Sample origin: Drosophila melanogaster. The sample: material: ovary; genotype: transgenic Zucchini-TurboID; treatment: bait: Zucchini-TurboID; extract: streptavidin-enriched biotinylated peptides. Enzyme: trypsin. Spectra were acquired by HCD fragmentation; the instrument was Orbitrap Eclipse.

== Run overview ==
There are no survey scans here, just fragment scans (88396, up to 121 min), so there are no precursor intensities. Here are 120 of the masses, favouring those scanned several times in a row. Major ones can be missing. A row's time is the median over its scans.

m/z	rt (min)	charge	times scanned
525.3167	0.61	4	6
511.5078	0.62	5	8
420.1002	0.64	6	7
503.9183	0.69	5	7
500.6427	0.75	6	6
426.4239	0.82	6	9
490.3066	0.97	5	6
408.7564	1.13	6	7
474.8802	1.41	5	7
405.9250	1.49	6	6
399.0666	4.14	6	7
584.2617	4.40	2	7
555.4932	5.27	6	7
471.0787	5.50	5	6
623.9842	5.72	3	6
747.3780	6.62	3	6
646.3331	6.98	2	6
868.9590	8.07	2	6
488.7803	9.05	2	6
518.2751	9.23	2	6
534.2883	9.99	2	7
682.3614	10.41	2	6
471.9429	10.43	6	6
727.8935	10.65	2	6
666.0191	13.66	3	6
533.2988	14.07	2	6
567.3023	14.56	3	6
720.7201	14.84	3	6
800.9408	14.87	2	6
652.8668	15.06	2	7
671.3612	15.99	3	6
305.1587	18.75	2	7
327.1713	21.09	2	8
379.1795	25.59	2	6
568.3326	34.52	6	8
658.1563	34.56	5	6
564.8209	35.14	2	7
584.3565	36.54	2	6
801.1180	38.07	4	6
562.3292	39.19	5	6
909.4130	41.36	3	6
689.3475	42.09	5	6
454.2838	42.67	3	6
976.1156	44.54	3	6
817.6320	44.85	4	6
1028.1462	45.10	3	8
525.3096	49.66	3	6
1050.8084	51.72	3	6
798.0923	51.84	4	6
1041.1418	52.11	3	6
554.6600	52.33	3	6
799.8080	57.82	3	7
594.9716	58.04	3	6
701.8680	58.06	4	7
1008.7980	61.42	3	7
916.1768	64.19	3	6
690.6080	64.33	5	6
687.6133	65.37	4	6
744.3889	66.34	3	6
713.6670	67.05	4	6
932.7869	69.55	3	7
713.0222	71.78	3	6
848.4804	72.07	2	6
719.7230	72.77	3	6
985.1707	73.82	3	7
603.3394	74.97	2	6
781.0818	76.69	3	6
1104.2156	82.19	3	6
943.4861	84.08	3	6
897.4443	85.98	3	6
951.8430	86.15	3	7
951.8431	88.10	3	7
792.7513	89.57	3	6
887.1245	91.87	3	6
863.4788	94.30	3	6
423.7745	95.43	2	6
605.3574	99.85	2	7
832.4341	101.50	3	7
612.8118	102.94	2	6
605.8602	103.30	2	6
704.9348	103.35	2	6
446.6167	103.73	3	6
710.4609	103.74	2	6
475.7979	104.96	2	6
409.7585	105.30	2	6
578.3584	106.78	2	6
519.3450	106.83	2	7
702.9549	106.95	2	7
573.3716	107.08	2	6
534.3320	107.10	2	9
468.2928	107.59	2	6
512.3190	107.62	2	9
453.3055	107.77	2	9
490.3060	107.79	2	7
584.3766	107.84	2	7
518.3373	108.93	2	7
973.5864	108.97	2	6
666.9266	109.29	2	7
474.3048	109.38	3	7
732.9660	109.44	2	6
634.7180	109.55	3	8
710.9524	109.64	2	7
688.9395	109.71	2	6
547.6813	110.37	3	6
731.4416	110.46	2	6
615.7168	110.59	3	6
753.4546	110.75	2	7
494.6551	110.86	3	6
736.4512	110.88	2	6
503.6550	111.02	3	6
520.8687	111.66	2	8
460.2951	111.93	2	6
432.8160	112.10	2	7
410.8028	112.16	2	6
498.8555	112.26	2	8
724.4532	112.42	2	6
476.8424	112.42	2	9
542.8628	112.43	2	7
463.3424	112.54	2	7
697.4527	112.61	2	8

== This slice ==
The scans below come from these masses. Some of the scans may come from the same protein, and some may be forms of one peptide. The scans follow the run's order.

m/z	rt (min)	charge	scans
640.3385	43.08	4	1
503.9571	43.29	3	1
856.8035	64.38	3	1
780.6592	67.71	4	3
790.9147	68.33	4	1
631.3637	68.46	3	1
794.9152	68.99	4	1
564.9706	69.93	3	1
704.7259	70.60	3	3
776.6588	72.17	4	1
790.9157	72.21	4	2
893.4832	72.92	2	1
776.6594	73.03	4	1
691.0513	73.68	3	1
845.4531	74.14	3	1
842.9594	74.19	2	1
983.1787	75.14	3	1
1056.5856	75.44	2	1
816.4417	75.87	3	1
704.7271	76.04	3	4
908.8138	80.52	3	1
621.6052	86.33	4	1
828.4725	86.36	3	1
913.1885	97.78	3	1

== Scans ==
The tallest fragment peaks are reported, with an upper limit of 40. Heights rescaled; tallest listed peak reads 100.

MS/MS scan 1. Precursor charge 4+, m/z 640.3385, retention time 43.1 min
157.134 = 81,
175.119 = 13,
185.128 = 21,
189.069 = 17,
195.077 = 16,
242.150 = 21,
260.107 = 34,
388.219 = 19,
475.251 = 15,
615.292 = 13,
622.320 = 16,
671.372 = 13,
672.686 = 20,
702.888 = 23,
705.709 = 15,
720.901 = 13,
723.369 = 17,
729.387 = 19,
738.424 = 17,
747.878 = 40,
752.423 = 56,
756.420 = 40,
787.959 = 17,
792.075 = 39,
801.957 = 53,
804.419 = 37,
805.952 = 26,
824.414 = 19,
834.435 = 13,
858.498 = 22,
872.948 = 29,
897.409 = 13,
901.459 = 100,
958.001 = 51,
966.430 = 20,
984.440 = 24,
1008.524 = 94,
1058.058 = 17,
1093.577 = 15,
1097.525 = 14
Assignment: AIGMAVTLGHLGTIRYTGASMNPAR - 90%
From: MIP17260p (Prip, D3DMU9)
Peaks accounted for:
ion	m/z
a2	157.134
y1	175.119
b2	185.128
internal GM	189.069
b3	242.150
internal GMA	260.107
y19^3	672.686
y20^3	705.709
y21^3	729.387
y14^2	747.878
y23^3	792.075
y15^2	804.419
y16^2	872.948
y17^2	901.459
y18^2	958.001
y19^2	1008.524
y20^2	1058.058
y21^2	1093.577

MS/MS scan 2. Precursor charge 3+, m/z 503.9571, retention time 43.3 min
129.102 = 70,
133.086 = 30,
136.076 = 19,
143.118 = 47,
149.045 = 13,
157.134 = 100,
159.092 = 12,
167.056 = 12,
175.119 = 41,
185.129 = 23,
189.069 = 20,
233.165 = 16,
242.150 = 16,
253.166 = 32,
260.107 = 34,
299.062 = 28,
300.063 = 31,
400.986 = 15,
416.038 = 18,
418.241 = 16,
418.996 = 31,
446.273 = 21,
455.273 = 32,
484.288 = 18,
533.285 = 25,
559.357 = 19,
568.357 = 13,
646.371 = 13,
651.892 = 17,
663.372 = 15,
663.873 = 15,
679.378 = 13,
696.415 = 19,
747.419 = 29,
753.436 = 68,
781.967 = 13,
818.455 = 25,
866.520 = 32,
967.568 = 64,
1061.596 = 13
Compared with scan 1, the neutral mass is about 1048.48 Da lighter. Shared peaks include that scan's b2, b3 and y1. Moved by the same mass, divided by the ion's charge: scan 1's y19^2 to 484.288 (y9^2 here).
Assignment: AIGMAVTLGHLGTIR - 99%
From: MIP17260p (Prip, D3DMU9)
Peaks accounted for:
ion	m/z
a2	157.134
y1	175.119
b2	185.129
internal GM	189.069
b3	242.150
internal GMA	260.107
y4	446.273
y9^2	484.288
y5	559.357
y13^2	663.372
y13^2 isotope	663.873
y6	696.415
y7	753.436
y8	866.520
y9	967.568

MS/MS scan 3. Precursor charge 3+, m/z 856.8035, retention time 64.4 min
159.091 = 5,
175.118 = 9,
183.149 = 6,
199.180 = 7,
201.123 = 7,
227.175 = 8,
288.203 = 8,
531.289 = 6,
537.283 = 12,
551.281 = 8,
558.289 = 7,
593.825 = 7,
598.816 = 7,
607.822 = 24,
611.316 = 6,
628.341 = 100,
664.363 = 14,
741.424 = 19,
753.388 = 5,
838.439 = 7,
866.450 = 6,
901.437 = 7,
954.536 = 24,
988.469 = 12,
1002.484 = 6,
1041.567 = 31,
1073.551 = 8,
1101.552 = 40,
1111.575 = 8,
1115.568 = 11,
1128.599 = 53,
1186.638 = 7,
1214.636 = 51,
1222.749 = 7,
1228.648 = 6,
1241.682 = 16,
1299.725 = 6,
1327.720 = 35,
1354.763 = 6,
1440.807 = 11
Assignment: VDTNSRLDSILLLSSVNLPGGELR - 99%
From: Exosome complex component RRP4 (Rrp4-RA, M9THE4)
Peaks accounted for:
ion	m/z
y1	175.118
internal IL-28	199.180
internal SI	201.123
internal IL	227.175
y2	288.203
y5	531.289
b10^2	551.281
b11-18^2	598.816
b11^2	607.822
y6-17	611.316
y6	628.341
b12^2	664.363
y7	741.424
y8-17	838.439
b8	901.437
y9	954.536
b9	988.469
y10	1041.567
a10	1073.551
b10	1101.552
y11-17	1111.575
y11	1128.599
a11	1186.638
b11	1214.636
y12	1241.682
a12	1299.725
b12	1327.720
y13	1354.763
b13	1440.807

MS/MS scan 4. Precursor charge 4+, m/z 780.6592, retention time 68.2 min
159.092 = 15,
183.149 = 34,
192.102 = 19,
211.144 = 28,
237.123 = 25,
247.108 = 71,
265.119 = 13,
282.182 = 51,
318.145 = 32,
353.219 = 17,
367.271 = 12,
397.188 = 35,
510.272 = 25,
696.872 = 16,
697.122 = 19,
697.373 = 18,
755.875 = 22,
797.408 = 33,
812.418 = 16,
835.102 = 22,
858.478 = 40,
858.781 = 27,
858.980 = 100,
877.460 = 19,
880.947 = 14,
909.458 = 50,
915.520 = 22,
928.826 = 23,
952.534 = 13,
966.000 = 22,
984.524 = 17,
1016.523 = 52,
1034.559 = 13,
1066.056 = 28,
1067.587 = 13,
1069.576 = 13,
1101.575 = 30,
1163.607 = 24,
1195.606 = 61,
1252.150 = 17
Assignment: YTAPLAIGMAVTLGHLGTIRYTGASM[+15.9949]NPAR - 90%
From: MIP17260p (Prip, D3DMU9)
Peaks accounted for:
ion	m/z
internal PL-28	183.149
internal PL	211.144
a2	237.123
b2-18	247.108
b2	265.119
internal APL	282.182
b3-18	318.145
internal APLA	353.219
y27^4	696.872
y27^4 isotope	697.122
y27^4 2nd isotope	697.373
y14^2	755.875
y23^3	797.408
y15^2	812.418
y24^3	835.102
y25^3	858.781
y17-64^2	877.460
y16^2	880.947
y17^2	909.458
y27^3	928.826
y18^2	966.000
y19-64^2	984.524
y19^2	1016.523
y20^2	1066.056
y21-64^2	1069.576
y21^2	1101.575
y23-64^2	1163.607
y23^2	1195.606
y24^2	1252.150

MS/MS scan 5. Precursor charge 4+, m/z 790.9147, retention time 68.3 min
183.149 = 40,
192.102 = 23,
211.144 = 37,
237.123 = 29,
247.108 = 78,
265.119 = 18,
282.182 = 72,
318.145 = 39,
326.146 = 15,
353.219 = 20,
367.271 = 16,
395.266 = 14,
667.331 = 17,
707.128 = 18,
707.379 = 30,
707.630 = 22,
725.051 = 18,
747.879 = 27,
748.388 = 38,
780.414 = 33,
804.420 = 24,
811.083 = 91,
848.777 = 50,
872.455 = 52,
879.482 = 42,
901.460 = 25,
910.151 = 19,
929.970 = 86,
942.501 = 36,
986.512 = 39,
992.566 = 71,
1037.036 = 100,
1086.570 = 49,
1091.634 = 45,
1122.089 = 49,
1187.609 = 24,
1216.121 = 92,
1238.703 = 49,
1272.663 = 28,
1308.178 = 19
Compared with scan 4, this peptide measures about 41.02 Da heavier. Shared peaks include scan 4's b2. Moved by the same mass, divided by the ion's charge: scan 4's y16^2 to 901.460, y17^2 to 929.970, y18^2 to 986.512, y19^2 to 1037.036, y20^2 to 1086.570.
Assignment: YTAPLAIGMAVTLGH[+57.0215]LGTIRYTGASMNPAR - 85%
From: MIP17260p (Prip, D3DMU9)
Peaks accounted for:
ion	m/z
internal PL-28	183.149
internal PL	211.144
a2	237.123
b2-18	247.108
b2	265.119
internal APL	282.182
b3-18	318.145
internal APLA	353.219
internal PLAI	395.266
y27^4	707.128
y27^4 isotope	707.379
y27^4 2nd isotope	707.630
y14^2	747.879
y15^2	804.420
y23^3	811.083
y24^3	848.777
y25^3	872.455
y16^2	901.460
y26^3	910.151
y17^2	929.970
y27^3	942.501
y18^2	986.512
y19^2	1037.036
y20^2	1086.570
y21^2	1122.089
y22^2	1187.609
y23^2	1216.121
y24^2	1272.663
y25^2	1308.178

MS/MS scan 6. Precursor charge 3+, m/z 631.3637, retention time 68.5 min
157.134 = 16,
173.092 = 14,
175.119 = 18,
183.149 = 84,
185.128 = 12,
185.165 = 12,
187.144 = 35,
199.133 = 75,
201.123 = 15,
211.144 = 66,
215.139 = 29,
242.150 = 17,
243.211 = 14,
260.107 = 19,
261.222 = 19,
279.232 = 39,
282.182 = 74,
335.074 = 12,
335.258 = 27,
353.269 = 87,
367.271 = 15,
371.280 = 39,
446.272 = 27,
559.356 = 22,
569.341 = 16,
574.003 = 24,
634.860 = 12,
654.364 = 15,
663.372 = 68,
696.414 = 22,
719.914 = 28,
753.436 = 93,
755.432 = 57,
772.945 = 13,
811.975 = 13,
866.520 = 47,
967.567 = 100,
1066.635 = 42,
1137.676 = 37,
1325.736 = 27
Relative to scan 2, the neutral mass is about 382.22 Da heavier. Recurring here: that scan's y1, y4, y5, y6, y7, y8, y9 and y13^2.
Assignment: TAPLAIGMAVTLGHLGTIR - 99%
From: MIP17260p (Prip, D3DMU9)
Peaks accounted for:
ion	m/z
internal LA-28	157.134
b2	173.092
y1	175.119
internal PL-28	183.149
internal LA	185.128
internal TL-28	187.144
internal VT	201.123
internal PL	211.144
internal TL	215.139
a3	242.150
internal GMA	260.107
internal APL	282.182
y4	446.272
y5	559.356
y11^2	569.341
y17^3	574.003
y12^2	634.860
y13-18^2	654.364
y13^2	663.372
y6	696.414
y14^2	719.914
y7	753.436
y15^2	755.432
y16^2	811.975
y8	866.520
y9	967.567
y10	1066.635
y11	1137.676
y13	1325.736

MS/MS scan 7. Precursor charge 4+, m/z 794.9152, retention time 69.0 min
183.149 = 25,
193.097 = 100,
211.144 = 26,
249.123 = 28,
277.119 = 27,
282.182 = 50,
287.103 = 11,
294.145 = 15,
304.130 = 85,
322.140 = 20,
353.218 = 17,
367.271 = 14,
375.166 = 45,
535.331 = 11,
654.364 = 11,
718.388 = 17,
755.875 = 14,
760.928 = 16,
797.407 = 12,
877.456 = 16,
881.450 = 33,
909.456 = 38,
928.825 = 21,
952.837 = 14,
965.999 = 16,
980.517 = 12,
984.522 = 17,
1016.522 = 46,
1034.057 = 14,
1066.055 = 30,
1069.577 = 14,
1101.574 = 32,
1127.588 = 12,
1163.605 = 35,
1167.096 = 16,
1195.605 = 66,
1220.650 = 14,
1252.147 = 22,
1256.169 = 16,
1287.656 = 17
Assignment: [+57.0215]-YTAPLAIGMAVTLGHLGTIRYTGASM[+15.9949]NPAR - 30%
From: MIP17260p (Prip, D3DMU9), if the peptide is right
Peaks accounted for:
ion	m/z
internal PL-28	183.149
a1	193.097
internal PL	211.144
internal APL	282.182
a2	294.145
b2-18	304.130
b2	322.140
internal APLA	353.218
b3-18	375.166
y14^2	755.875
y23^3	797.407
y17-64^2	877.456
y17^2	909.456
y27^3	928.825
y18^2	965.999
y19-64^2	984.522
y19^2	1016.522
y20-64^2	1034.057
y20^2	1066.055
y21-64^2	1069.577
y21^2	1101.574
b11-18	1127.588
y23-64^2	1163.605
y22^2	1167.096
y23^2	1195.605
y24^2	1252.147
y25^2	1287.656

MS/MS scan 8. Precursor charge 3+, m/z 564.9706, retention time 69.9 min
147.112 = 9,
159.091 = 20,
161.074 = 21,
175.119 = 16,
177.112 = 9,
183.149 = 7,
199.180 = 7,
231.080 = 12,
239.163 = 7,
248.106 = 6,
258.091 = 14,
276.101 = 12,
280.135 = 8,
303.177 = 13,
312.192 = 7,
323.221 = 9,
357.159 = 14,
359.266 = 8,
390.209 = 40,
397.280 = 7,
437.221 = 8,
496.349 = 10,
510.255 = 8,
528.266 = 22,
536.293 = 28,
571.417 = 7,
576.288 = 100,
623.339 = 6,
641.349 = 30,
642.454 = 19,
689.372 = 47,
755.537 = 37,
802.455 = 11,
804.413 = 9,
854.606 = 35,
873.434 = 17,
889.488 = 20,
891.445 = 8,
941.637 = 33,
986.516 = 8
Assignment: PLTSEIYSLIWSGAR - 99%
From: Uncharacterized protein, isoform C (Dmel\CG30122, E1JGL8)
Peaks accounted for:
ion	m/z
W immonium	159.091
y1	175.119
a2	183.149
y5-17^2	280.135
y3	303.177
b3	312.192
y4	390.209
b5-18	510.255
b5	528.266
y5	576.288
b6-18	623.339
b6	641.349
y6	689.372
y7	802.455
b7	804.413
b8-18	873.434
y8	889.488
b8	891.445
b9-18	986.516

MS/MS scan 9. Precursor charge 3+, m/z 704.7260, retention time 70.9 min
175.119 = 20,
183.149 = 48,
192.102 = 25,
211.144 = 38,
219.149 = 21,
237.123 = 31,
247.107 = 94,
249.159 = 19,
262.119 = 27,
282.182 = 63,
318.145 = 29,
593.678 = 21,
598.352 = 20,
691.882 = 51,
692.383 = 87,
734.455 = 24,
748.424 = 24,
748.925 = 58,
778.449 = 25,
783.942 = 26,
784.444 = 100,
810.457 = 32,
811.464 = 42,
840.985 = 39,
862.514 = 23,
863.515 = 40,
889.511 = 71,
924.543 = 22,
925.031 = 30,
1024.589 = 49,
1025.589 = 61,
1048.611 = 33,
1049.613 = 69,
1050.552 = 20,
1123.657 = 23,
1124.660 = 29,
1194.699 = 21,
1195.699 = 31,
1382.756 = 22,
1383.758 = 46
Assignment: YTAPLAIGMAVTLGH[+57.0215]LGTIR - 35%
From: MIP17260p (Prip, D3DMU9), if the peptide is right
Peaks accounted for:
ion	m/z
y1	175.119
a2	237.123
b2-18	247.107
internal APL	282.182
b3-18	318.145
y13^2	691.882
y14^2	748.424
y15^2	783.942
y7	810.457
y9	1024.589
y9 isotope	1025.589
y10	1123.657
y10 isotope	1124.660
y11	1194.699
y11 isotope	1195.699
y13	1382.756

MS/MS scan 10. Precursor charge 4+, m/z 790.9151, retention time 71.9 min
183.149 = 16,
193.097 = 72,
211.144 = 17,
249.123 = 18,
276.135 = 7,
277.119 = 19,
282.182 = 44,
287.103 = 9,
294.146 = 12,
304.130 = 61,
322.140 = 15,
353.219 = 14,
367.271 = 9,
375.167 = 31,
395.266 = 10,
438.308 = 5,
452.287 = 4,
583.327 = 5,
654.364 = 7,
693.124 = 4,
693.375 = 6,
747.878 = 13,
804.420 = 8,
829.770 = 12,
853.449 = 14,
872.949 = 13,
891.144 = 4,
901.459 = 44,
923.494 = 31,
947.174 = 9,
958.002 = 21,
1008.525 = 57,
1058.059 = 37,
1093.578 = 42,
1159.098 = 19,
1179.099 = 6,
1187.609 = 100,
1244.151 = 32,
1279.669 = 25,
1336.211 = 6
Assignment: [+57.0215]-YTAPLAIGMAVTLGHLGTIRYTGASMNPAR - 50%
From: MIP17260p (Prip, D3DMU9), if the peptide is right
Peaks accounted for:
ion	m/z
internal PL-28	183.149
a1	193.097
internal PL	211.144
internal APL	282.182
a2	294.146
b2-18	304.130
b2	322.140
internal APLA	353.219
b3-18	375.167
internal PLAI	395.266
internal PLAIG	452.287
internal PLAIGM	583.327
y14^2	747.878
y15^2	804.420
y24^3	829.770
y25^3	853.449
y16^2	872.949
y26^3	891.144
y17^2	901.459
y27^3	923.494
y28^3	947.174
y18^2	958.002
y19^2	1008.525
y20^2	1058.059
y21^2	1093.578
y22^2	1159.098
y23-17^2	1179.099
y23^2	1187.609
y24^2	1244.151
y25^2	1279.669
y26^2	1336.211

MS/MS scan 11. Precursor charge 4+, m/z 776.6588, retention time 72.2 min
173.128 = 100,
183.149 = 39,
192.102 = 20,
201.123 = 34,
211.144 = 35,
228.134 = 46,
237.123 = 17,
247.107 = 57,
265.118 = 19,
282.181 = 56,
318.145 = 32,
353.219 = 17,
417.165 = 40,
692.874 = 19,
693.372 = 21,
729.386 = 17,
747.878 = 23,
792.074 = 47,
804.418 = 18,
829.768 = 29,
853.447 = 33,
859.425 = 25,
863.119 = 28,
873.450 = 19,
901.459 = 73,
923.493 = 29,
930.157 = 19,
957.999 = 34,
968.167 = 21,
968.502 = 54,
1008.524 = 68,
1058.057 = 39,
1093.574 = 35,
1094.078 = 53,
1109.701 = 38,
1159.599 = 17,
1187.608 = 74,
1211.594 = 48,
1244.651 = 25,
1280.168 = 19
Against scan 5, the neutral mass is about 57.02 Da lighter. Shared peaks include that scan's b2, y14^2 and y15^2. Moved by the same mass, divided by the ion's charge: that scan's y17^2 to 901.459, y18^2 to 957.999, y19^2 to 1008.524, y20^2 to 1058.057, y21^2 to 1093.574.
Assignment: YTAPLAIGMAVTLGHLGTIRYTGASMNPAR - 90%
From: MIP17260p (Prip, D3DMU9)
Peaks accounted for:
ion	m/z
internal VT-28	173.128
internal PL-28	183.149
internal VT	201.123
internal PL	211.144
a2	237.123
b2-18	247.107
b2	265.118
internal APL	282.181
b3-18	318.145
internal APLA	353.219
y27^4	692.874
y21^3	729.386
y14^2	747.878
y23^3	792.074
y15^2	804.418
y24^3	829.768
y25^3	853.447
y17^2	901.459
y27^3	923.493
y18^2	957.999
y19^2	1008.524
y20^2	1058.057
y21^2	1093.574
y21^2 isotope	1094.078
y23^2	1187.608

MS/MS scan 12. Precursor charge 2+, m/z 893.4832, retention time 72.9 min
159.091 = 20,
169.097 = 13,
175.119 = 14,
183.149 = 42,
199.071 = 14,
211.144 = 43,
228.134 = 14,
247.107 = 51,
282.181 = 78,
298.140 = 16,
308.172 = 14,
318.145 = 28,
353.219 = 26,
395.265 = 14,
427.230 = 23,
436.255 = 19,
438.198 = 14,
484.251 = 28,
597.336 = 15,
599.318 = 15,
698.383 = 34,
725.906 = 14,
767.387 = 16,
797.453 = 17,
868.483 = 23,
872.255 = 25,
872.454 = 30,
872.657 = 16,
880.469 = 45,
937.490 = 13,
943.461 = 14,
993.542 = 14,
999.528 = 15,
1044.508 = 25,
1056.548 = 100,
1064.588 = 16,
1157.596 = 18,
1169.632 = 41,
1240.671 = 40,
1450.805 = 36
Assignment: YTAPLAIGMAVTLGHLGT - 99%
From: MIP17260p (Prip, D3DMU9)
Peaks accounted for:
ion	m/z
internal AP	169.097
internal PL-28	183.149
internal PL	211.144
b2-18	247.107
internal APL	282.181
internal LGH	308.172
b3-18	318.145
internal APLA	353.219
internal PLAI	395.265
y4	427.230
y5	484.251
y6	597.336
b6-18	599.318
y7	698.383
y15^2	725.906
y8	797.453
y9	868.483
y10	999.528
y11	1056.548
y12	1169.632
y13	1240.671
y15	1450.805

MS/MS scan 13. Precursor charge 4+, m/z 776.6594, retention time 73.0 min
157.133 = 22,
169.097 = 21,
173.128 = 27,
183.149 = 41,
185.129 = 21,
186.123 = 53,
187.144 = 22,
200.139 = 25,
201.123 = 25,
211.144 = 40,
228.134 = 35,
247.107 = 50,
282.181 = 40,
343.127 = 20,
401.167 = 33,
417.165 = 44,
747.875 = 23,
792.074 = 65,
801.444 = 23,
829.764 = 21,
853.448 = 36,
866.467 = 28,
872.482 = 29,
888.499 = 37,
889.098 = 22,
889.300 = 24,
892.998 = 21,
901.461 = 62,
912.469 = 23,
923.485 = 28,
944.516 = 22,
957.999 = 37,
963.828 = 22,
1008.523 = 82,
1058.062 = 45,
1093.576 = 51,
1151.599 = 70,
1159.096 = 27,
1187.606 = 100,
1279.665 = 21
The same precursor as scan 11. The peaks in common include scan 11's y19^2, y20^2, y21^2, y23^2, y23^3, y24^3, y25^3 and y27^3.
Assignment: YTAPLAIGMAVTLGHLGTIRYTGASMNPAR - 90%
From: MIP17260p (Prip, D3DMU9)
Peaks accounted for:
ion	m/z
internal LA-28	157.133
internal AP	169.097
internal VT-28	173.128
internal PL-28	183.149
internal LA	185.129
internal VT	201.123
internal PL	211.144
b2-18	247.107
internal APL	282.181
y14^2	747.875
y23^3	792.074
y24^3	829.764
y25^3	853.448
y17^2	901.461
y27^3	923.485
y18^2	957.999
y19^2	1008.523
y20^2	1058.062
y21^2	1093.576
y22^2	1159.096
y23^2	1187.606
y25^2	1279.665

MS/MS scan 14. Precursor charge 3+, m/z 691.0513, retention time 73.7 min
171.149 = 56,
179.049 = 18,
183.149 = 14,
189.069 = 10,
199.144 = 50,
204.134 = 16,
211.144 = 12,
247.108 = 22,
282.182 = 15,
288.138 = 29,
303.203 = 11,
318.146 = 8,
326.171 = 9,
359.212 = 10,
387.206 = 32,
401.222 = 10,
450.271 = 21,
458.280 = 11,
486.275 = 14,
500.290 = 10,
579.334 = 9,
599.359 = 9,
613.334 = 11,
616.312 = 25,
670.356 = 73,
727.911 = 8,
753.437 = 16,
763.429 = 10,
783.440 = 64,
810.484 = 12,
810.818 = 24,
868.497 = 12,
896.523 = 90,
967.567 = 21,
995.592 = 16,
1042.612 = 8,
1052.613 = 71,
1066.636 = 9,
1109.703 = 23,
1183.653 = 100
Compared with scan 6, this peptide measures about 179.06 Da heavier. Recurring here: scan 6's y7, y9 and y10.
Assignment: YTAPLAIGM[+15.9949]AVTLGHLGTIR - 90%
From: MIP17260p (Prip, D3DMU9)
Peaks accounted for:
ion	m/z
b2-18	247.108
b3-18	318.146
y17^3	579.334
y14^2	727.911
y7	753.437
y15^2	763.429
y17^2	868.497
y9	967.567
y10	1066.636
Likely co-fragmented peptide: VVMGVILGYFVGK, 2+, precursor 691.40. Ions: b2 199.144, y2 204.134, y3 303.203, b4 387.206, y4 450.271, b5 486.275, b6 599.359, y5 613.334, y6 670.356, y7 783.440, y8 896.523, y9 995.592, y10 1052.613, y11 1183.653

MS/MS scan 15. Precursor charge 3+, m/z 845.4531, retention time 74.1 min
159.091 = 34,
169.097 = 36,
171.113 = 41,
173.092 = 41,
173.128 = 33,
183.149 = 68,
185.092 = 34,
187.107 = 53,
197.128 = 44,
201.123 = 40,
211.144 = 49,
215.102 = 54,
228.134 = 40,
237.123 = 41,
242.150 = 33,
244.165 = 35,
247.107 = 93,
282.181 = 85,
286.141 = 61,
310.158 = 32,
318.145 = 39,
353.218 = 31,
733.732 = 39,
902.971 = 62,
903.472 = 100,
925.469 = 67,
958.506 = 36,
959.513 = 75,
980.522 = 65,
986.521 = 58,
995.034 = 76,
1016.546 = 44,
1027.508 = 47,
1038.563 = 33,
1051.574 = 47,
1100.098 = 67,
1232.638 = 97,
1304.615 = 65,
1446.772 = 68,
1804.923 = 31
Against scan 13, this peptide measures about 569.27 Da lighter. Shifted by that mass, divided by the ion's charge: that scan's y23^2 to 902.971 (y18^2 here), y25^2 to 995.034 (y20^2 here), y27^3 to 733.732 (y22^3 here).
Assignment: YTAPLAIGMAVTLGHLGTIRYTGAS - 90%
From: MIP17260p (Prip, D3DMU9)
Peaks accounted for:
ion	m/z
internal AP	169.097
internal IG	171.113
internal TA	173.092
internal VT-28	173.128
internal PL-28	183.149
internal VT	201.123
internal PL	211.144
a2	237.123
internal AIG	242.150
b2-18	247.107
internal APL	282.181
b3-18	318.145
internal APLA	353.218
y22^3	733.732
y18^2	902.971
y18^2 isotope	903.472
y9	925.469
y19^2	959.513
y20-17^2	986.521
y20^2	995.034
y10	1038.563
y21^2	1051.574
y22^2	1100.098
y12	1232.638
y14	1446.772
y18	1804.923

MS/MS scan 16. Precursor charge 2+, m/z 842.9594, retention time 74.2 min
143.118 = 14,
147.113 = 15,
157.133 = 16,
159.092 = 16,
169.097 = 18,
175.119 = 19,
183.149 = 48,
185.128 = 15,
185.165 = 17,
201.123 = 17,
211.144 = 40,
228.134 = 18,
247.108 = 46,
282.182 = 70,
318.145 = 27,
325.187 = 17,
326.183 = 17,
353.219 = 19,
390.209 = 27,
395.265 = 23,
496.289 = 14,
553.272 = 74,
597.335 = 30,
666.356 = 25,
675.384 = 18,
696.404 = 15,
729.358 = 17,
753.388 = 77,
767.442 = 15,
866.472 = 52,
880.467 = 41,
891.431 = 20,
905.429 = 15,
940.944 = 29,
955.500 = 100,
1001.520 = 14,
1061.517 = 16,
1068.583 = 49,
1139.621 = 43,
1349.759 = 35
Against scan 12, this peptide measures about 101.05 Da lighter. Moved by the same mass: scan 12's y4 to 326.183 (y3 here), y6 to 496.289 (y5 here), y7 to 597.335 (y6 here), y8 to 696.404 (y7 here), y9 to 767.442 (y8 here).
Assignment: YTAPLAIGMAVTLGHLG - 99%
From: MIP17260p (Prip, D3DMU9)
Peaks accounted for:
ion	m/z
b2-18	247.108
internal APL	282.182
b3-18	318.145
y3	326.183
internal APLA	353.219
internal PLAI	395.265
y5	496.289
y6	597.335
y14^2	675.384
y7	696.404
y8	767.442
y9-18	880.467
y10	955.500
y11	1068.583
y12	1139.621
y14	1349.759

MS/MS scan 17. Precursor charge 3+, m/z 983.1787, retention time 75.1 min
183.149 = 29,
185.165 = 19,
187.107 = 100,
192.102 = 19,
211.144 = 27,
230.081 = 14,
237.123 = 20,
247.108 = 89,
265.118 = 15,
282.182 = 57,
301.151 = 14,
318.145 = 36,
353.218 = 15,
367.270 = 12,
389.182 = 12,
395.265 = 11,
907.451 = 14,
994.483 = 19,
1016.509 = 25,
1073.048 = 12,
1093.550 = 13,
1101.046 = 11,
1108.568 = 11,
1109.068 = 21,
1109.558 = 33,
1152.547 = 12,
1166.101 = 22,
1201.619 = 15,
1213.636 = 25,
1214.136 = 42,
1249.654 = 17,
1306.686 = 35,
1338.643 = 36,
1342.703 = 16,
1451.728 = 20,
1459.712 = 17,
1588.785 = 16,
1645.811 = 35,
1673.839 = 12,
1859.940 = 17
Against scan 5, this peptide measures about 213.12 Da lighter. Shared peaks include that scan's b2. Moved by the same mass, divided by the ion's charge: scan 5's y23^2 to 1109.558 (y22^2 here), y24^2 to 1166.101 (y23^2 here), y25^2 to 1201.619 (y24^2 here).
Assignment: YTAPLAIGMAVTLGHLGTIRYTGASMNPA - 90%
From: MIP17260p (Prip, D3DMU9)
Peaks accounted for:
ion	m/z
internal PL-28	183.149
y2	187.107
internal PL	211.144
a2	237.123
b2-18	247.108
b2	265.118
internal APL	282.182
y3	301.151
b3-18	318.145
internal APLA	353.218
internal PLAI	395.265
y22-17^2	1101.046
y22^2	1109.558
y23^2	1166.101
y24^2	1201.619
b25-18^2	1249.654
y26^2	1306.686
y13	1338.643
y14	1451.728
y15	1588.785
y16	1645.811
y18	1859.940

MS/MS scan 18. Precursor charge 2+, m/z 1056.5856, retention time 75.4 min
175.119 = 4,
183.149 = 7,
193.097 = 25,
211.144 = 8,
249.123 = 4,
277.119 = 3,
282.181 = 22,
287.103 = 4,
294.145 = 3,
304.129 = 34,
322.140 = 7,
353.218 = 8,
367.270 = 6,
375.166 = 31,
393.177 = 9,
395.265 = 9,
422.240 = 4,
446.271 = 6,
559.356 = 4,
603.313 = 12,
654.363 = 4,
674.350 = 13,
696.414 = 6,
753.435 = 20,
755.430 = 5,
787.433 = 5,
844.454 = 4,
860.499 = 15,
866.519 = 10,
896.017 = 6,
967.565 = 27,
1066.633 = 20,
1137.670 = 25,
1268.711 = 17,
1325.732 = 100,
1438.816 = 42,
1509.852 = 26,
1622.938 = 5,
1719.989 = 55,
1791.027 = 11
Compared with scan 14, the neutral mass is about 41.02 Da heavier. The peaks in common include that scan's y7, y9 and y10.
Assignment: [+57.0215]-YTAPLAIGMAVTLGHLGTIR - 70%
From: MIP17260p (Prip, D3DMU9), if the peptide is right
Peaks accounted for:
ion	m/z
y1	175.119
internal PL-28	183.149
a1	193.097
internal PL	211.144
internal APL	282.181
a2	294.145
b2-18	304.129
b2	322.140
internal APLA	353.218
b3-18	375.166
b3	393.177
internal PLAI	395.265
y4	446.271
y5	559.356
b5	603.313
y13-18^2	654.363
b6	674.350
y6	696.414
y7	753.435
y15^2	755.430
b7	787.433
b8	844.454
y17^2	860.499
y8	866.519
y18^2	896.017
y9	967.565
y10	1066.633
y11	1137.670
y12	1268.711
y13	1325.732
y14	1438.816
y15	1509.852
y16	1622.938
y17	1719.989
y18	1791.027

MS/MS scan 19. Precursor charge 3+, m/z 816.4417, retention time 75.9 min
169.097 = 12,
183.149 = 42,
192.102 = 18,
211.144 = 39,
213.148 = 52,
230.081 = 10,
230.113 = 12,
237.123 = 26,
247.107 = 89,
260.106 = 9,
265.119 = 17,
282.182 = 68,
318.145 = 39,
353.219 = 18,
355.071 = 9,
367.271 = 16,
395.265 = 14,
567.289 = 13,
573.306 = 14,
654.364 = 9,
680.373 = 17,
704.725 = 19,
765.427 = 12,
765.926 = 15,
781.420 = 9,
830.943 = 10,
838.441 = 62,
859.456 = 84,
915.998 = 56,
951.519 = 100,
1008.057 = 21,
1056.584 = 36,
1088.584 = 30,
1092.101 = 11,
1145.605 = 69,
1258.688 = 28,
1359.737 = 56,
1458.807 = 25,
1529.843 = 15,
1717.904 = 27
Against scan 15, the neutral mass is about 87.03 Da lighter. Shifted by that mass, divided by the ion's charge: that scan's y9 to 838.441 (y8 here), y10 to 951.519 (y9 here), y12 to 1145.605 (y11 here), y18 to 1717.904 (y17 here), y18^2 to 859.456 (y17^2 here).
Assignment: YTAPLAIGMAVTLGHLGTIRYTGA - 99%
From: MIP17260p (Prip, D3DMU9)
Peaks accounted for:
ion	m/z
internal AP	169.097
internal PL-28	183.149
internal PL	211.144
y3-18	230.113
a2	237.123
b2-18	247.107
internal GMA	260.106
b2	265.119
internal APL	282.182
b3-18	318.145
internal APLA	353.219
internal PLAI	395.265
y5	567.289
y11^2	573.306
y6	680.373
y21^3	704.725
y15^2	765.427
y15^2 isotope	765.926
y7	781.420
y16^2	830.943
y8	838.441
y17^2	859.456
y18^2	915.998
y9	951.519
y20^2	1008.057
y21^2	1056.584
b11	1088.584
y22^2	1092.101
y11	1145.605
y12	1258.688
b14	1359.737
y14	1458.807
y15	1529.843
y17	1717.904

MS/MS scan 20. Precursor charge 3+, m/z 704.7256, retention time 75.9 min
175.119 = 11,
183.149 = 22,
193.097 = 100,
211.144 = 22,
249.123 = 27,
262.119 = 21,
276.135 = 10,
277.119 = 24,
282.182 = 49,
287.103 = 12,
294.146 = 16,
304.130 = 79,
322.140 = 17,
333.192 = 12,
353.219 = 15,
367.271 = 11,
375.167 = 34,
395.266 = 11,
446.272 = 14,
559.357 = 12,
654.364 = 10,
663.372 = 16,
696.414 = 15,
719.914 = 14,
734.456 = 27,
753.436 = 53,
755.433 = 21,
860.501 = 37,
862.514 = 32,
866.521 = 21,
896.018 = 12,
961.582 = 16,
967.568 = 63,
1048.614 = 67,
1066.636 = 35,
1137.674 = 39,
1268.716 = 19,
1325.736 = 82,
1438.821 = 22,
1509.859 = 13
Relative to scan 14, the neutral mass is about 41.02 Da heavier. The peaks in common include scan 14's y7, y9 and y10.
Assignment: [+57.0215]-YTAPLAIGMAVTLGHLGTIR - 60%
From: MIP17260p (Prip, D3DMU9), if the peptide is right
Peaks accounted for:
ion	m/z
y1	175.119
internal PL-28	183.149
a1	193.097
internal PL	211.144
internal APL	282.182
a2	294.146
b2-18	304.130
b2	322.140
internal APLA	353.219
b3-18	375.167
internal PLAI	395.266
y4	446.272
y5	559.357
y13-18^2	654.364
y13^2	663.372
y6	696.414
y14^2	719.914
y7	753.436
y15^2	755.433
y17^2	860.501
y8	866.521
y18^2	896.018
y9	967.568
y10	1066.636
y11	1137.674
y12	1268.716
y13	1325.736
y14	1438.821
y15	1509.859

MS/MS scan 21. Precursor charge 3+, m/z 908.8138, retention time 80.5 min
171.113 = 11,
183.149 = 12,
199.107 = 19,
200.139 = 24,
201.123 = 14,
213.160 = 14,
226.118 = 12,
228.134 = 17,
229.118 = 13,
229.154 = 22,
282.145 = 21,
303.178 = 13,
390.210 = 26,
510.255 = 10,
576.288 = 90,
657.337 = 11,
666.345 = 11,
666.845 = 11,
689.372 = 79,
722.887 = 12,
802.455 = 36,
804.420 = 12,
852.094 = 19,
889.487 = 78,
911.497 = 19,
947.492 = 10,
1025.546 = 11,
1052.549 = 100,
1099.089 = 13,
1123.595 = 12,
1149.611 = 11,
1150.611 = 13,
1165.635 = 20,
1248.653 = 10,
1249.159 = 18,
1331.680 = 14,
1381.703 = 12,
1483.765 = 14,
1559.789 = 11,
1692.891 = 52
Against scan 8, the neutral mass is about 1031.53 Da heavier. The peaks in common include that scan's y3, y4, y5, y6, y7 and y8. Shifted by that mass: that scan's b5 to 1559.789 (b15 here).
Assignment: IDPTTFASAKPLTSEIYSLIWSGAR - 99%
From: Uncharacterized protein, isoform C (Dmel\CG30122, E1JGL8)
Peaks accounted for:
ion	m/z
internal PT-28	171.113
internal PT	199.107
internal AK	200.139
a2	201.123
b2	229.118
y3	303.178
y4	390.210
b5-18	510.255
y5	576.288
y6	689.372
y7	802.455
y8	889.487
y19^2	1025.546
y9	1052.549
y20^2	1099.089
y21^2	1149.611
y10	1165.635
y23^2	1248.653
y23^2 isotope	1249.159
y12	1381.703
b15	1559.789
y15	1692.891

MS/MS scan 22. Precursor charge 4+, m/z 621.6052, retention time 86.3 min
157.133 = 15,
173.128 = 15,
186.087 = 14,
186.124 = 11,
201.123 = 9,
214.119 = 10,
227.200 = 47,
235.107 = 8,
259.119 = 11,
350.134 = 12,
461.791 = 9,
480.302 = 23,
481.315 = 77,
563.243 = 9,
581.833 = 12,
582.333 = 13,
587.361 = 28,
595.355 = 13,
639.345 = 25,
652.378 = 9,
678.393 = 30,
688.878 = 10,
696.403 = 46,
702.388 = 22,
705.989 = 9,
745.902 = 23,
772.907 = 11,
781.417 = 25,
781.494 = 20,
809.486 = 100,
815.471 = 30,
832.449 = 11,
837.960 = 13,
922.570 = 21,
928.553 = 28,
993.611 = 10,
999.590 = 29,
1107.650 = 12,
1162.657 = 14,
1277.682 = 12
Assignment: DIRPLTLLANVDYALLDLRGNK - 99%
From: Nuclear RNA export factor 2 (nxf2, Q9VV73)
Peaks accounted for:
ion	m/z
internal AN	186.087
internal NV-28	186.124
a2	201.123
internal NV	214.119
internal YA	235.107
internal DYA	350.134
b8^2	461.791
y10^2	581.833
y10^2 isotope	582.333
y5	587.361
b5	595.355
y11^2	639.345
b6-18	678.393
y12^2	688.878
b6	696.403
y6	702.388
y13^2	745.902
y14-17^2	772.907
y14^2	781.417
a7	781.494
b7	809.486
y7	815.471
y15^2	837.960
b8	922.570
y8	928.553
b9	993.611
y9	999.590
b10	1107.650
y10	1162.657
y11	1277.682

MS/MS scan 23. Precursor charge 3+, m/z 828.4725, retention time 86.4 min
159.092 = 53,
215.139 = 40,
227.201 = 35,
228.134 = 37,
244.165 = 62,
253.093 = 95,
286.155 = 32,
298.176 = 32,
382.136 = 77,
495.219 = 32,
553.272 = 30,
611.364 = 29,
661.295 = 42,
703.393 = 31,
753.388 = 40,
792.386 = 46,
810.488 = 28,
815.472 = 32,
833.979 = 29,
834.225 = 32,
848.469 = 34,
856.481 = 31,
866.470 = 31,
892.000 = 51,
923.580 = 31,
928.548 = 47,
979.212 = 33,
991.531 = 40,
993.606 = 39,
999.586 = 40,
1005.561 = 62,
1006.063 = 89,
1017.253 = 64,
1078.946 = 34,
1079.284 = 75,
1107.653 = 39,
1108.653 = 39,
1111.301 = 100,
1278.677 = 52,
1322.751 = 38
The same neutral mass as scan 22, in a different charge state and at about the same time. Recurring here: that scan's b9, b10, y7, y8 and y9.
Assignment: DIRPLTLLANVDYALLDLRGNK - 90%
From: Nuclear RNA export factor 2 (nxf2, Q9VV73)
Peaks accounted for:
ion	m/z
b5^2	298.176
y7	815.472
y8	928.548
b9	993.606
y9	999.586
b18^2	1005.561
b18^2 isotope	1006.063
b10	1107.653
b10 isotope	1108.653

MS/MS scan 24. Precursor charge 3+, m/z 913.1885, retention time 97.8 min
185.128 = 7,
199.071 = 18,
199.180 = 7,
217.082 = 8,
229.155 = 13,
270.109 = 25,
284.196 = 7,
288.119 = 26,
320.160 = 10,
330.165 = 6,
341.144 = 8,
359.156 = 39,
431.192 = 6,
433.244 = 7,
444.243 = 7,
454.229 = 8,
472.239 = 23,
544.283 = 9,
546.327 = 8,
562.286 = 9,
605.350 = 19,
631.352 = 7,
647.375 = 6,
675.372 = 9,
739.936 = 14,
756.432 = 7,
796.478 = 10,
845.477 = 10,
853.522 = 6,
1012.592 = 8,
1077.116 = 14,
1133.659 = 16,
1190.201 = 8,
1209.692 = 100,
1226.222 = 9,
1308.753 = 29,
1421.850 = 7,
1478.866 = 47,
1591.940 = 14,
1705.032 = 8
Assignment: DTAALLEGYVLIGLVPVEKLVSGPQR - 99%
From: Uncharacterized protein, isoform C (Dmel\CG30122, E1JGL8)
Peaks accounted for:
ion	m/z
internal AL	185.128
b2-18	199.071
b2	217.082
b3-18	270.109
internal LIG	284.196
b3	288.119
internal GYV	320.160
b4-18	341.144
b4	359.156
internal GYVL	433.244
a5	444.243
b5-18	454.229
b5	472.239
y5	544.283
y11^2	605.350
y14^2	739.936
y7	756.432
y15^2	796.478
y19^2	1012.592
y20^2	1077.116
y21^2	1133.659
y22^2	1190.201
y11	1209.692
y12	1308.753
y13	1421.850
y14	1478.866
y15	1591.940
y16	1705.032

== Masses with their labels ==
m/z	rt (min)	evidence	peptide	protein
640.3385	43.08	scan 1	AIGMAVTLGHLGTIRYTGASMNPAR	Prip
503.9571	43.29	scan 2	AIGMAVTLGHLGTIR	Prip
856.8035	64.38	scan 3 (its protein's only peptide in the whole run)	VDTNSRLDSILLLSSVNLPGGELR	Rrp4-RA (rests on one peptide)
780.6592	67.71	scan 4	YTAPLAIGMAVTLGHLGTIRYTGASM[+15.9949]NPAR	Prip
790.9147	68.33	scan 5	YTAPLAIGMAVTLGH[+57.0215]LGTIRYTGASMNPAR	Prip
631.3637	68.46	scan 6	TAPLAIGMAVTLGHLGTIR	Prip
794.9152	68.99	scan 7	[+57.0215]-YTAPLAIGMAVTLGHLGTIRYTGASM[+15.9949]NPAR (only a guess)	Prip, if the peptide is right
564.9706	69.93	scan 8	PLTSEIYSLIWSGAR	Uncharacterized protein, isoform C (E1JGL8)
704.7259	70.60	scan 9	YTAPLAIGMAVTLGH[+57.0215]LGTIR (only a guess)	Prip, if the peptide is right
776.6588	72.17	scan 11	YTAPLAIGMAVTLGHLGTIRYTGASMNPAR	Prip
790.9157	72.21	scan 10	[+57.0215]-YTAPLAIGMAVTLGHLGTIRYTGASMNPAR (only a guess)	Prip, if the peptide is right
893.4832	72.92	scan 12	YTAPLAIGMAVTLGHLGT	Prip
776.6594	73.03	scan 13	YTAPLAIGMAVTLGHLGTIRYTGASMNPAR	Prip
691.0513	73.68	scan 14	YTAPLAIGM[+15.9949]AVTLGHLGTIR	Prip
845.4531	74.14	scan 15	YTAPLAIGMAVTLGHLGTIRYTGAS	Prip
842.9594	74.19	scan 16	YTAPLAIGMAVTLGHLG	Prip
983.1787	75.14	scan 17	YTAPLAIGMAVTLGHLGTIRYTGASMNPA	Prip
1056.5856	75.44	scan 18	[+57.0215]-YTAPLAIGMAVTLGHLGTIR (uncertain)	Prip, if the peptide is right
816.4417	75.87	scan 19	YTAPLAIGMAVTLGHLGTIRYTGA	Prip
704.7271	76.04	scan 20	[+57.0215]-YTAPLAIGMAVTLGHLGTIR (uncertain)	Prip, if the peptide is right
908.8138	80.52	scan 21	IDPTTFASAKPLTSEIYSLIWSGAR	Uncharacterized protein, isoform C (E1JGL8)
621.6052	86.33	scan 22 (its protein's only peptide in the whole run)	DIRPLTLLANVDYALLDLRGNK	nxf2 (rests on one peptide)
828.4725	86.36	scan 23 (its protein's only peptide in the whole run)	DIRPLTLLANVDYALLDLRGNK	nxf2 (rests on one peptide)
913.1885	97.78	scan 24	DTAALLEGYVLIGLVPVEKLVSGPQR	Uncharacterized protein, isoform C (E1JGL8)

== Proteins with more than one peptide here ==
- Scans 1, 2, 4, 5, 6, 11, 12, 13, 14, 15, 16, 17 and 19: 10 peptides of MIP17260p (Prip, D3DMU9). These scans cover residues 165-194 of its 270 residues. Scans 7, 9, 10, 18 and 20 may belong here too.
- Scans 8, 21 and 24: 3 peptides of Uncharacterized protein, isoform C (Dmel\CG30122, E1JGL8). These scans cover residues 313-337 and 675-700 of its 1272 residues.